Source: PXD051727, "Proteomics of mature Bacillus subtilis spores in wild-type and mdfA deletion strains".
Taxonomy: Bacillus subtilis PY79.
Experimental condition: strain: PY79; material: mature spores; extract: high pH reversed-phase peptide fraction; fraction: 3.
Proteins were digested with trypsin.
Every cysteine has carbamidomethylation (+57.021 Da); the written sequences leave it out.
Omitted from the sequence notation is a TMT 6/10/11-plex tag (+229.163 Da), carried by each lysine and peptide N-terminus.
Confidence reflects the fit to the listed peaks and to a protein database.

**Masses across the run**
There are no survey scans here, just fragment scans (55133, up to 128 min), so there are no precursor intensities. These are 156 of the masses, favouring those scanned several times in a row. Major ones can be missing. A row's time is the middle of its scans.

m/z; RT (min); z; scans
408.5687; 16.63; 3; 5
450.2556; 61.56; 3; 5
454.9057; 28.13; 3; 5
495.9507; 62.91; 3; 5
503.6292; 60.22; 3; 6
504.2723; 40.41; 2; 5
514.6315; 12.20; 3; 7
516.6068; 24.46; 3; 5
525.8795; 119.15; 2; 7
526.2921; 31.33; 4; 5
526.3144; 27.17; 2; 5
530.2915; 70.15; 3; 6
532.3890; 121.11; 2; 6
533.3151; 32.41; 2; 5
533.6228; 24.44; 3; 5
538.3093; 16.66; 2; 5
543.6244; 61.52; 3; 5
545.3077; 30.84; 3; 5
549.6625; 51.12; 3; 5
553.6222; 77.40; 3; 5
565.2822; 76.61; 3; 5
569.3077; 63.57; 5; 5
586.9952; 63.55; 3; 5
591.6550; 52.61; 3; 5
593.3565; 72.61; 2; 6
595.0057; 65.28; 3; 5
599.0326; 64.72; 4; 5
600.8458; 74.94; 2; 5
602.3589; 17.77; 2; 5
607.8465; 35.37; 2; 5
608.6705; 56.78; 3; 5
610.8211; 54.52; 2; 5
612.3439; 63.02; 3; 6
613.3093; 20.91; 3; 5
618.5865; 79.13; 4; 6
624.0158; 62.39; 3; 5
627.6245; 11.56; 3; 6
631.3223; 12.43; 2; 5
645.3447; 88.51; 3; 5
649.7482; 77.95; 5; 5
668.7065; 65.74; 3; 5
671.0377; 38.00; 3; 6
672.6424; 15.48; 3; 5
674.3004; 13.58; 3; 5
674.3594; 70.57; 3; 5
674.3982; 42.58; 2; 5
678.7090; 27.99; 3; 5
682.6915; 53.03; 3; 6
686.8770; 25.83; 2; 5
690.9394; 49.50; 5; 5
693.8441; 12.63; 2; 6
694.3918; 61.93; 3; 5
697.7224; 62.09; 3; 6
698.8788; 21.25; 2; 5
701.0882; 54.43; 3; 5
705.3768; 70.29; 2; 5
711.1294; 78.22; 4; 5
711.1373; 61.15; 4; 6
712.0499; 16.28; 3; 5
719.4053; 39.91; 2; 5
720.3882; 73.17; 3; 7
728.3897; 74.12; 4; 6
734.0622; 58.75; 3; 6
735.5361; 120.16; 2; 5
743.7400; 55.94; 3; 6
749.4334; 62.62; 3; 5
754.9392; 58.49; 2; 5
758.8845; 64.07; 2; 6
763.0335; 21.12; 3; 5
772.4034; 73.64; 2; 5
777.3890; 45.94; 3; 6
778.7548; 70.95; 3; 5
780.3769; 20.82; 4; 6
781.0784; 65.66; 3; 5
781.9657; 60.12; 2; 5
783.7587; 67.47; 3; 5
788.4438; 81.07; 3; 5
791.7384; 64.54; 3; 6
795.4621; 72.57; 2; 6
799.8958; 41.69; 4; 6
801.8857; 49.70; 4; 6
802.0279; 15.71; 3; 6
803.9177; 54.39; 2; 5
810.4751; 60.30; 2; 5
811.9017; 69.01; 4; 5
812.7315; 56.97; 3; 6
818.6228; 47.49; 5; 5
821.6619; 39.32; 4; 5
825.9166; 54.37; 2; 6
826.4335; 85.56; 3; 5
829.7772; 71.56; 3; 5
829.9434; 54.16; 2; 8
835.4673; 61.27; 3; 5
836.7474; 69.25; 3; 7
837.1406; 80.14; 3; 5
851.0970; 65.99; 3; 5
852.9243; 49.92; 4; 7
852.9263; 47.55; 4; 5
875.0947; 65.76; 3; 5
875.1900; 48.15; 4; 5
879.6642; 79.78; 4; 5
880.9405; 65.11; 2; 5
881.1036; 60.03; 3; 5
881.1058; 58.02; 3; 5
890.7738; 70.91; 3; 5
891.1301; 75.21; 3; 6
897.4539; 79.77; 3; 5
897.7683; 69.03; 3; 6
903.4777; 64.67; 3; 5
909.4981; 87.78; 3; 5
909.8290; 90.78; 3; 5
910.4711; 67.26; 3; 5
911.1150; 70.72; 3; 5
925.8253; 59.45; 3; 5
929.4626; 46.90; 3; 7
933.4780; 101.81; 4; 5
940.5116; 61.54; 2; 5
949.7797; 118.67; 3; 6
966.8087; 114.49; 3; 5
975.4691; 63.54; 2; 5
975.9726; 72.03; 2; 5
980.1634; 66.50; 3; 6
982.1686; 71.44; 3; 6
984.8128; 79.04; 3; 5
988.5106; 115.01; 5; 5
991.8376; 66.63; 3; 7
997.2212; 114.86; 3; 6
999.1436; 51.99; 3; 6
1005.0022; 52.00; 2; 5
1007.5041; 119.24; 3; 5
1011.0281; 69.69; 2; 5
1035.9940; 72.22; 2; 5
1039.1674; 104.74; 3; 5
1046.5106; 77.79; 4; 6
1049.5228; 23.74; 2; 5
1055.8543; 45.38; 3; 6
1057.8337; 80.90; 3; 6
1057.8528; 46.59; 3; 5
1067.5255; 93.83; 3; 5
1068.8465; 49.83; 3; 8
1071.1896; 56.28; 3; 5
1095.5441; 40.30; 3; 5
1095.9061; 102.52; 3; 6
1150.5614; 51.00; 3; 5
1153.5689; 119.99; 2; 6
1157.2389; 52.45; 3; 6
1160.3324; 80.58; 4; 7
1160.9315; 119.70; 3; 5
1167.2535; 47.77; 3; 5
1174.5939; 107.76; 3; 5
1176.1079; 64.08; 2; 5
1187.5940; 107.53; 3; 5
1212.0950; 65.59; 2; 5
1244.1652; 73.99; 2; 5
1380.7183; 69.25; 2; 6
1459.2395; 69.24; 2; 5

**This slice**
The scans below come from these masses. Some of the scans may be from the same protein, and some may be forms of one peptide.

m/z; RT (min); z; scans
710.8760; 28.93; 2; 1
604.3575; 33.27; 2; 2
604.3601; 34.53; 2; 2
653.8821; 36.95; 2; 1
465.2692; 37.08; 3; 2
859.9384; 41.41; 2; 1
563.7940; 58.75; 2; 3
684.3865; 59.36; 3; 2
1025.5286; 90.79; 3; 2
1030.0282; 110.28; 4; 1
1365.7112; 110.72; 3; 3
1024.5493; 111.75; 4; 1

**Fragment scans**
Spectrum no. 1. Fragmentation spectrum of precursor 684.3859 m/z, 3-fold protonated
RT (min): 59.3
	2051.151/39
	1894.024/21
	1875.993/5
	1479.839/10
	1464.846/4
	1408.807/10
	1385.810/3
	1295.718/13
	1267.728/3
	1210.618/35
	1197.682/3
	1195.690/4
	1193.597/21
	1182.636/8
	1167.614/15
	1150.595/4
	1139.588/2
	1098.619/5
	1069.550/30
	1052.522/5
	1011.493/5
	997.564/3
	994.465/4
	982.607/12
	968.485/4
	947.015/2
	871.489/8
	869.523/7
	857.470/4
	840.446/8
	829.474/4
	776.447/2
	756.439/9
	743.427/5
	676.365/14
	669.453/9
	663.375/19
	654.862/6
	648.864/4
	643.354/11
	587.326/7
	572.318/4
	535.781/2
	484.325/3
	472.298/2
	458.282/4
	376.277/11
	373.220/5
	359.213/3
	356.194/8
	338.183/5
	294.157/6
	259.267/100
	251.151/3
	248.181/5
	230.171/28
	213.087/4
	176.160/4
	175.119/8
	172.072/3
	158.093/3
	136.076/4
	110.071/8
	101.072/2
Putative IDs:
* EIDRNPDLLIAAQPTR, probability 99%
From: Guanosine import ATP-binding protein NupO (nupO, O05253)
Fragment annotation: 2051.151: parent; 1069.550: b7; 230.171: tag ion; 1295.718: b9; 982.607: y9; 643.354: y6; 1408.807: b10; 1479.839: b11; 756.439: y7; 1182.636: b8; 175.119: y1; 840.446: b5-NH3; 356.194: y3-NH3; 587.326: b3; 869.523: y8; 1052.522: b7-NH3; 743.427: b4; 373.220: y3; 829.474: a5; 857.470: b5; 572.318: y5; 359.213: b1; 1267.728: a9; 158.093: y1-NH3; 101.072: imm. Q; 472.298: b2

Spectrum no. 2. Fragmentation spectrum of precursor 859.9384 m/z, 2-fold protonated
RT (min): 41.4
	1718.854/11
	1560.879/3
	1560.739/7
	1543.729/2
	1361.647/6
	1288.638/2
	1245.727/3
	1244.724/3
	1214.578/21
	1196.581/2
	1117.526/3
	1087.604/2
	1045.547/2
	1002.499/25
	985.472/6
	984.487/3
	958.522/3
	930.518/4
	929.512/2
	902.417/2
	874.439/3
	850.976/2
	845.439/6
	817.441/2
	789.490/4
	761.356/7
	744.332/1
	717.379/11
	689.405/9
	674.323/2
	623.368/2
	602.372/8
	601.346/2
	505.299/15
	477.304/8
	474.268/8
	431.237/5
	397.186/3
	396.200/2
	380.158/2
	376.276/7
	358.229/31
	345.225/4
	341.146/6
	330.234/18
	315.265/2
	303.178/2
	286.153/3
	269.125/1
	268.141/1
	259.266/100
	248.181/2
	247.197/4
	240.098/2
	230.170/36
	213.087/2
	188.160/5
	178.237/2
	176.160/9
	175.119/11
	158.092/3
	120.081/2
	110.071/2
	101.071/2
Putative IDs:
* QFPDQLSGGEQQR, probability 99%
From: Cell division ATP-binding protein FtsE (ftsE, O34814)
Fragment annotation: 230.170: tag ion; 358.229: b1; 1002.499: y9; 1214.578: y11; 330.234: a1; 505.299: b2; 717.379: b4; 175.119: y1; 477.304: a2; 761.356: y7; 341.146: internal PDQ; 845.439: b5; 1361.647: y12; 985.472: y9-NH3; 431.237: y3; 874.439: y8; 286.153: y2-NH3; 158.092: y1-NH3; 1117.526: y10; 958.522: b6; 984.487: y9-H2O; 674.323: y6; 817.441: a5; 213.087: internal PD; 1045.547: b7; 303.178: y2; 120.081: imm. F; 1288.638: b10; 101.071: imm. Q; 744.332: y7-NH3

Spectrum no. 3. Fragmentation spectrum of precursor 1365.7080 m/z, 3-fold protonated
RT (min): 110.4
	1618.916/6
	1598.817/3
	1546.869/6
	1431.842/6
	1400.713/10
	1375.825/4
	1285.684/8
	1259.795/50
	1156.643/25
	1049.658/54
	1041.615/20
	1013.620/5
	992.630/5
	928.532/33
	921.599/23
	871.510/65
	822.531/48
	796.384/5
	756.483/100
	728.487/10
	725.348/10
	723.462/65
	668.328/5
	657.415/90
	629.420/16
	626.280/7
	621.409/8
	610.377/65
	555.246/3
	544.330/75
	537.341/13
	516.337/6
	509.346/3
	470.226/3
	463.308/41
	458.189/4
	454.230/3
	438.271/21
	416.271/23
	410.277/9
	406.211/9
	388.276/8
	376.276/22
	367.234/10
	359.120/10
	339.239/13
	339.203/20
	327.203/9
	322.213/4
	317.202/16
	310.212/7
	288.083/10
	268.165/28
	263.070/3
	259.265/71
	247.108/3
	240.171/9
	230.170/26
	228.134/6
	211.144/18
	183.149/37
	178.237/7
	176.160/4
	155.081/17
Putative IDs:
* SVQLVN[+0.9840]GIDEDM[+15.9949]NSYTVGPIVAN[+0.9840]GDPIGAVVIFSK, probability 95%
From: Stage V sporulation protein T (spoVT, P37554)
Fragment annotation: 756.483: b5; 657.415: b4; 544.330: b3; 610.377: y3; 871.510: b6; 723.462: y4; 1049.658: y8; 1259.795: y10; 822.531: y5; 463.308: y2; 183.149: internal PI-CO; 928.532: b7; 268.165: internal GPI; 230.170: tag ion; 1156.643: b9; 921.599: y6; 416.271: b2; 376.276: y1; 438.271: internal PIGAV; 1041.615: b8; 339.203: internal PIGA; 211.144: internal PI; 155.081: internal GP; 317.202: b1; 629.420: a4; 537.341: internal PIGAVV; 728.487: a5; 367.234: internal VGPI; 288.083: internal N[+0.9840]GD; 359.120: internal AN[+0.9840]GD; 1400.713: b11; 327.203: internal GAVV; 1285.684: b10; 388.276: a2; 310.212: internal PIV; 1431.842: y12; 228.134: internal VQ; 1546.869: y13; 516.337: a3; 992.630: y7; 1013.620: a8; 263.070: internal DM[+15.9949]

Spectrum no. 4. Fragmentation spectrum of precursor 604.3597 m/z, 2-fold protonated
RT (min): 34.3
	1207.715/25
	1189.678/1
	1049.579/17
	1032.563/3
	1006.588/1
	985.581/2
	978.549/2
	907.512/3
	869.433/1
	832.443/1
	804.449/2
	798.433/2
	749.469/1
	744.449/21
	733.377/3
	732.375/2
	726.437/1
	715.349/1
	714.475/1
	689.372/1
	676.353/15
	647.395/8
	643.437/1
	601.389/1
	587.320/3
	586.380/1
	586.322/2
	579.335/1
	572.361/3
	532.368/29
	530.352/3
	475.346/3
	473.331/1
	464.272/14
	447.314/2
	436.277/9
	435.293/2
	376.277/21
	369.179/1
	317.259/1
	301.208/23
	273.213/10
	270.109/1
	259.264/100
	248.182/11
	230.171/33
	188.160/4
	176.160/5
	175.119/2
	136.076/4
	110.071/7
Putative IDs:
* AYPN[+0.9840]GVK, probability 99%
From: Cell division ATP-binding protein FtsE (ftsE, O34814)
Fragment annotation: 230.171: tag ion; 532.368: y3; 1207.715: parent; 301.208: b1; 744.449: y5; 376.277: y1; 676.353: b4; 464.272: b2; 273.213: a1; 436.277: a2; 647.395: y4; 136.076: imm. Y; 907.512: y6; 475.346: y2; 733.377: b5; 804.449: a6; 832.443: b6; 369.179: internal PN[+0.9840]GV; 270.109: internal PN[+0.9840]G

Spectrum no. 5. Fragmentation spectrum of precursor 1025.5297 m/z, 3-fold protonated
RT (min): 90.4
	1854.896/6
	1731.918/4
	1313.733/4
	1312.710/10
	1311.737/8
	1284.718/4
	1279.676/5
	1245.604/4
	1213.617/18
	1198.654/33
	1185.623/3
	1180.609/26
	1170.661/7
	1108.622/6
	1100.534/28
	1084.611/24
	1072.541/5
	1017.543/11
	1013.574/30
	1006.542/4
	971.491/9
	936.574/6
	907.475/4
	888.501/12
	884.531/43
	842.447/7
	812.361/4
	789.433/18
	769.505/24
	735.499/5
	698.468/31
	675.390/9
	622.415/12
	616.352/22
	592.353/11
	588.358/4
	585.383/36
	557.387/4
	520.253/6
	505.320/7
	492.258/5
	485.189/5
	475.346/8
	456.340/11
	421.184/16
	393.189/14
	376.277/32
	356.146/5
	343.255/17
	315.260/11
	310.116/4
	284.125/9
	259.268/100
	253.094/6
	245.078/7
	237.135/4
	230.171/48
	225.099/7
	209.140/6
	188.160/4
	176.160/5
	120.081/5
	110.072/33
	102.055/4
Putative IDs:
* ILELADEANIPADHVYEVNM[+15.9949]SEK, probability 98%
From: Uncharacterized metalloprotease YhfN (yhfN, P40769)
Fragment annotation: 230.171: tag ion; 884.531: b6; 585.383: b3; 1198.654: b9; 110.072: imm. H; 376.277: y1; 698.468: b4; 1013.574: b7; 1180.609: y8-CH4SO; 769.505: b5; 1084.611: b8; 1213.617: y20-CH4SO^2; 789.433: y5-CH4SO; 343.255: b1; 421.184: internal PADH; 888.501: y6-CH4SO; 592.353: y3; 1017.543: y7-CH4SO; 315.260: a1; 456.340: b2; 675.390: y4-CH4SO; 284.125: internal PAD; 1311.737: b10; 225.099: internal DH-CO; 505.320: y2; 245.078: internal DE; 1170.661: a9; 520.253: internal PADHV; 209.140: internal HV-CO; 253.094: internal DH; 1279.676: y9-CH4SO; 237.135: internal HV; 102.055: imm. E; 1245.604: y20^2; 1731.918: b14; 557.387: a3; 907.475: b15-NH3^2

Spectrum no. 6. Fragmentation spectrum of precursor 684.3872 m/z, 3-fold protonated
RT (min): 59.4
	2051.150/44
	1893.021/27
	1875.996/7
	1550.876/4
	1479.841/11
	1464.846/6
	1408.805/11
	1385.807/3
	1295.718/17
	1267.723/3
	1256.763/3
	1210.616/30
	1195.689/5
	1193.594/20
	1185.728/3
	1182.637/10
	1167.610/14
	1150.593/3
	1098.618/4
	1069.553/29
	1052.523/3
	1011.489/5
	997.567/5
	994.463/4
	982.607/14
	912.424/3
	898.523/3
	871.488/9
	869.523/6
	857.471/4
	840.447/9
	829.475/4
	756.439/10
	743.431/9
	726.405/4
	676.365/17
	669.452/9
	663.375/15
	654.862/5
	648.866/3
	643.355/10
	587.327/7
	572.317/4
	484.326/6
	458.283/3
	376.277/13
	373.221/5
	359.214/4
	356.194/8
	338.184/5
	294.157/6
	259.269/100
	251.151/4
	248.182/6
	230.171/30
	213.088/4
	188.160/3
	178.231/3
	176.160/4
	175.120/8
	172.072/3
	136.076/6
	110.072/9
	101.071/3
The same precursor as scan 1 and at about the same time. The peaks in common include scan 1's b11, y1, y3, y5, y6, y7, y8 and y9.
Putative IDs:
* EIDRNPDLLIAAQPTR, probability 99%
From: Guanosine import ATP-binding protein NupO (nupO, O05253)
Fragment annotation: 2051.150: parent; 230.171: tag ion; 1069.553: b7; 1295.718: b9; 982.607: y9; 1479.841: b11; 1408.805: b10; 756.439: y7; 643.355: y6; 1182.637: b8; 840.447: b5-NH3; 743.431: b4; 175.120: y1; 356.194: y3-NH3; 587.327: b3; 869.523: y8; 1464.846: y13; 373.221: y3; 359.214: b1; 572.317: y5; 857.471: b5; 726.405: b4-NH3; 1550.876: b12; 829.475: a5; 1267.723: a9; 1052.523: b7-NH3; 101.071: imm. Q

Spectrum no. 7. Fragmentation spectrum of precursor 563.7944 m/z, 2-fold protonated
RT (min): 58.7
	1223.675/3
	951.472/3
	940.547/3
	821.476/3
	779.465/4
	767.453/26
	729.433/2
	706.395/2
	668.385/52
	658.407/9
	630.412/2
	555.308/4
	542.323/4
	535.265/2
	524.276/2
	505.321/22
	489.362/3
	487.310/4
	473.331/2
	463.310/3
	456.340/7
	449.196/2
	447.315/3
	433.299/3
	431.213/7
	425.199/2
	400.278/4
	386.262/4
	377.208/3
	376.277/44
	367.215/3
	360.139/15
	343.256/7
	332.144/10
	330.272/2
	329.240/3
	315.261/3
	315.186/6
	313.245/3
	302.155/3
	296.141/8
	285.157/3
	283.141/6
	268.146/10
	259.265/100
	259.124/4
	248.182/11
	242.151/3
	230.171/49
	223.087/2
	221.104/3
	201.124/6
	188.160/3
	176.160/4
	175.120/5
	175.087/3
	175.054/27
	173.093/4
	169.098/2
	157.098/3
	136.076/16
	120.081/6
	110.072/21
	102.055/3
Putative IDs: none found

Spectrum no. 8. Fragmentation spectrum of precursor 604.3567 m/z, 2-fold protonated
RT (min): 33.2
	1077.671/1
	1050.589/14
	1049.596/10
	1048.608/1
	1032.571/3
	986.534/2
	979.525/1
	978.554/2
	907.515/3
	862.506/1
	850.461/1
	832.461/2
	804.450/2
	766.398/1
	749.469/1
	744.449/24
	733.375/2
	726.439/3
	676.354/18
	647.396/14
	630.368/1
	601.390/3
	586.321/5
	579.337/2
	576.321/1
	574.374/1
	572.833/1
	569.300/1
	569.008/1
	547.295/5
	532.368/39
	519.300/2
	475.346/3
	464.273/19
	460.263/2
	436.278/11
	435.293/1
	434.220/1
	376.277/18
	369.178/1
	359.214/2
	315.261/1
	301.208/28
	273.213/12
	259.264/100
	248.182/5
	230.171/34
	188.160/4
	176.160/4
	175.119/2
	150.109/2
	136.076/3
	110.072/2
Same precursor as scan 4. The peaks in common include scan 4's b4, b5, y1, y2, y3, y4, y5 and y6.
Putative IDs:
* AYPN[+0.9840]GVK, probability 99%
From: Cell division ATP-binding protein FtsE (ftsE, O34814)
Fragment annotation: 532.368: y3; 230.171: tag ion; 301.208: b1; 744.449: y5; 464.273: b2; 676.354: b4; 376.277: y1; 647.396: y4; 273.213: a1; 436.278: a2; 475.346: y2; 136.076: imm. Y; 907.515: y6; 733.375: b5; 630.368: y4-NH3; 369.178: internal PN[+0.9840]GV

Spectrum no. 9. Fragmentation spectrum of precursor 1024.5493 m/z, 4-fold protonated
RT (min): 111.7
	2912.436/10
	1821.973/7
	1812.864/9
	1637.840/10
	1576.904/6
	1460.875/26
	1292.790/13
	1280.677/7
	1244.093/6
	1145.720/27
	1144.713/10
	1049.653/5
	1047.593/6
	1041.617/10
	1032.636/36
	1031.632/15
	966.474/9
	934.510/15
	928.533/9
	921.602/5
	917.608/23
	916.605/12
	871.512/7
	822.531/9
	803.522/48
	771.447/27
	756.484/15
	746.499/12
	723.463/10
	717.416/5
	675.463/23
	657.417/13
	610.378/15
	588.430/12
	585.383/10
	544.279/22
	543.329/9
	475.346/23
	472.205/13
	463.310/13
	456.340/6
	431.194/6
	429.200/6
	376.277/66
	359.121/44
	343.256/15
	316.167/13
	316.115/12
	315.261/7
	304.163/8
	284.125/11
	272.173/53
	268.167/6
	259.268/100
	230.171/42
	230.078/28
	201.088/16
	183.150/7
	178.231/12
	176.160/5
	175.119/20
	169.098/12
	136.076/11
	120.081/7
Putative IDs:
* SVQLVN[+0.9840]GIDEDM[+15.9949]NSYTVGPIVANGDPIGAVVIFSK with an M+1 precursor, probability 90%
From: Stage V sporulation protein T (spoVT, P37554)
Fragment annotation: 376.277: y1; 230.171: tag ion; 1032.636: y8-NH3; 1145.720: y9-NH3; 610.378: y3; 756.484: b5; 463.310: y2; 657.417: b4; 136.076: imm. Y; 1041.617: b8; 723.463: y4; 822.531: y5; 928.533: b7; 120.081: imm. F; 871.512: b6; 268.167: internal GPI; 921.602: y6; 1049.653: y8

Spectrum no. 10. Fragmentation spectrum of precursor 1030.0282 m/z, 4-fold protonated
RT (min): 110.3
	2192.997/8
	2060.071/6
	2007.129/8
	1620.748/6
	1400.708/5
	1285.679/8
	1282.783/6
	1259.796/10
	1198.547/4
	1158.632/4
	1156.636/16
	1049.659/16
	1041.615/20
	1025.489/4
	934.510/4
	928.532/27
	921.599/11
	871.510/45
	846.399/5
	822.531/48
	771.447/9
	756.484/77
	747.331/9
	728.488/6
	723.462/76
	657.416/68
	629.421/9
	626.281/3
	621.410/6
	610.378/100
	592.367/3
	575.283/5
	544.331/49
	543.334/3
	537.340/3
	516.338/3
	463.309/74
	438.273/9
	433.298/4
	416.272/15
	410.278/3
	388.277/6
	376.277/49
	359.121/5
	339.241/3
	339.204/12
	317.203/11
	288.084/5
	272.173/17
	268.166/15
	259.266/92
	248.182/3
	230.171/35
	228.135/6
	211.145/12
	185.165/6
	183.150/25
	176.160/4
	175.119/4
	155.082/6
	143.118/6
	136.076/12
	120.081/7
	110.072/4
Putative IDs:
* SVQLVNGIDEDM[+15.9949]NSYTVGPIVANGDPIGAVVIFSK, carrying an aluminium ion in place of three protons (+23.958 Da) at an undetermined site, probability 40%
From: Stage V sporulation protein T (spoVT, P37554), if the peptide is right
Fragment annotation: 610.378: y3; 756.484: b5; 723.462: y4; 463.309: y2; 657.416: b4; 376.277: y1; 544.331: b3; 822.531: y5; 230.171: tag ion; 183.150: internal PI-CO; 1049.659: y8; 268.166: internal GPI; 416.272: b2; 136.076: imm. Y; 211.145: internal PI; 339.204: internal PIGA; 921.599: y6; 317.203: b1; 1259.796: y10; 629.421: a4; 438.273: internal PIGAV; 2007.129: y18; 120.081: imm. F; 228.135: internal VQ; 728.488: a5; 155.082: internal GP; 388.277: a2; 537.340: internal PIGAVV; 592.367: y3-H2O; 516.338: a3

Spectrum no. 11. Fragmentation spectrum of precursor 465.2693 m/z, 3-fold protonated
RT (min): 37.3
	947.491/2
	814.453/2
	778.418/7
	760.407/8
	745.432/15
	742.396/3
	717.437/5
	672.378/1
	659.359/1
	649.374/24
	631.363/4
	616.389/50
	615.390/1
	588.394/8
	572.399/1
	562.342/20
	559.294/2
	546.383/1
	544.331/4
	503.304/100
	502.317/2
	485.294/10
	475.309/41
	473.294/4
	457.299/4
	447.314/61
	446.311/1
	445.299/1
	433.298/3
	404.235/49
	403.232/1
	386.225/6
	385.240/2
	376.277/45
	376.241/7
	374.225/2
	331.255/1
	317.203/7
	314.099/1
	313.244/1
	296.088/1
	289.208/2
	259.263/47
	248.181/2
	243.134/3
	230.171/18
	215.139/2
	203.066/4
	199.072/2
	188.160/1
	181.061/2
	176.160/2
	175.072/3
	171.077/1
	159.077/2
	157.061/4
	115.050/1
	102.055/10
Putative IDs:
* SSVLESDAK, probability 99%
From: Stage V sporulation protein T (spoVT, P37554)
Fragment annotation: 503.304: b3; 447.314: y2; 616.389: b4; 404.235: b2; 376.277: y1; 475.309: a3; 649.374: y4; 562.342: y3; 230.171: tag ion; 745.432: b5; 485.294: b3-H2O; 102.055: imm. E; 588.394: a4; 760.407: y5-H2O; 317.203: b1; 778.418: y5; 376.241: a2; 386.225: b2-H2O; 717.437: a5; 544.331: y3-H2O; 203.066: internal SD; 631.363: y4-H2O; 175.072: internal SD-CO; 243.134: internal LE; 947.491: b7; 215.139: internal LE-CO; 814.453: b6-H2O; 289.208: a1

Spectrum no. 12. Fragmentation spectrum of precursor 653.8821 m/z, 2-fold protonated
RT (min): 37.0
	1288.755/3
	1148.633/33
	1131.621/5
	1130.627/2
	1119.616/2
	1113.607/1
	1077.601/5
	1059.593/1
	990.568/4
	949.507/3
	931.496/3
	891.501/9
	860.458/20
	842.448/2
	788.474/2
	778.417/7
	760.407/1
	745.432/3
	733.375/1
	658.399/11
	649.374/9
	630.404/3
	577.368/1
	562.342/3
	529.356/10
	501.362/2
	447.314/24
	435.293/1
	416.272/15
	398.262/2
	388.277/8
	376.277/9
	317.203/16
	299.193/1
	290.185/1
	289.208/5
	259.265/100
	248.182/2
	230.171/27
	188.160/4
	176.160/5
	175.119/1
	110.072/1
Compared with scan 11, the neutral mass is about 87.04 Da lighter. Recurring here: that scan's b1, y1, y2, y3, y4 and y5. Moved by the same mass: scan 11's b3 to 416.272 (b2 here), b4 to 529.356 (b3 here), b5 to 658.399 (b4 here), b7 to 860.458 (b6 here).
Putative IDs:
* SVLESDAK, probability 99%
From: Stage V sporulation protein T (spoVT, P37554)
Fragment annotation: 230.171: tag ion; 447.314: y2; 860.458: b6; 317.203: b1; 416.272: b2; 658.399: b4; 529.356: b3; 891.501: y6; 649.374: y4; 376.277: y1; 388.277: a2; 778.417: y5; 289.208: a1; 990.568: y7; 630.404: a4; 562.342: y3; 745.432: b5; 931.496: b7; 501.362: a3; 842.448: b6-H2O; 398.262: b2-H2O; 760.407: y5-H2O

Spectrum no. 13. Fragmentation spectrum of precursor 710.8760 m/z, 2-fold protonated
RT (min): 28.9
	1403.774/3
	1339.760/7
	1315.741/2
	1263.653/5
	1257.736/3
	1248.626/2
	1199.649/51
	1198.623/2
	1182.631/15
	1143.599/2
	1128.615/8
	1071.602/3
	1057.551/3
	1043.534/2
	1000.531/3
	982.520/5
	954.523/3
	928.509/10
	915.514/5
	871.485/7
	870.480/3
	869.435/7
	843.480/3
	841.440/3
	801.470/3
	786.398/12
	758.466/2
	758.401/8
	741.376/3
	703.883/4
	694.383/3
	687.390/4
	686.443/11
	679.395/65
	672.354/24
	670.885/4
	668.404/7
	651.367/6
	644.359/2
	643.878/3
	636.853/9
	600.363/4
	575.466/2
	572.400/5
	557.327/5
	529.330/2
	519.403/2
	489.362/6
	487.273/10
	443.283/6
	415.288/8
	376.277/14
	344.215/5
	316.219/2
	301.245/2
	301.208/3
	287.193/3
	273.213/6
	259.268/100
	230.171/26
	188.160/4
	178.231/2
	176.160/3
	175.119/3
Putative IDs:
* AADISVGM[+15.9949]QQR, probability 90%
From: Guanosine import ATP-binding protein NupO (nupO, O05253)
Fragment annotation: 230.171: tag ion; 1182.631: b10-CH4SO; 487.273: b3; 273.213: a1; 687.390: b5; 600.363: b4; 870.480: y8-CH4SO; 301.208: b1; 175.119: y1; 843.480: b7
Looks chimeric with: GGVNDNM[+15.9949]IK (2+, m/z 711.39): 344.215: b2; 376.277: y1; 443.283: b3; 489.362: y2; 557.327: b4; 672.354: b5; 786.398: b6

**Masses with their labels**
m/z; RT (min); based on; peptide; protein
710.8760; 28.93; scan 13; AADISVGM[+15.9949]QQR; nupO
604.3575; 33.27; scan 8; AYPN[+0.9840]GVK; ftsE
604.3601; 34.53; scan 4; AYPN[+0.9840]GVK; ftsE
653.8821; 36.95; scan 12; SVLESDAK; spoVT
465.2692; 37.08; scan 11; SSVLESDAK; spoVT
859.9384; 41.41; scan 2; QFPDQLSGGEQQR; ftsE
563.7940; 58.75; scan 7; unknown; -
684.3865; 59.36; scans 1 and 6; EIDRNPDLLIAAQPTR; nupO
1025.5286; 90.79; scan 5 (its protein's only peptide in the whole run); ILELADEANIPADHVYEVNM[+15.9949]SEK; yhfN (rests on one peptide)
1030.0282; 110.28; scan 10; SVQLVNGIDEDM[+15.9949]NSYTVGPIVANGDPIGAVVIFSK with an aluminium ion in place of three protons (+23.958 Da); the site is not settled (only a guess); spoVT, if the peptide is right
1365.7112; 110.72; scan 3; SVQLVN[+0.9840]GIDEDM[+15.9949]NSYTVGPIVAN[+0.9840]GDPIGAVVIFSK; spoVT
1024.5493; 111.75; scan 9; SVQLVN[+0.9840]GIDEDM[+15.9949]NSYTVGPIVANGDPIGAVVIFSK with an M+1 precursor; spoVT

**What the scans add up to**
- Scans 1, 6 and 13: 2 peptides of Guanosine import ATP-binding protein NupO (nupO, O05253). These scans cover residues 138-148 and 415-430 of its 510 residues.
- Scans 2, 4 and 8: 2 peptides of Cell division ATP-binding protein FtsE (ftsE, O34814). These scans cover residues 10-16 and 133-145 of its 228 residues.
- Scans 3, 9, 11 and 12: 3 peptides of Stage V sporulation protein T (spoVT, P37554). These scans cover residues 110-153 of its 178 residues. Scan 10 may belong here too.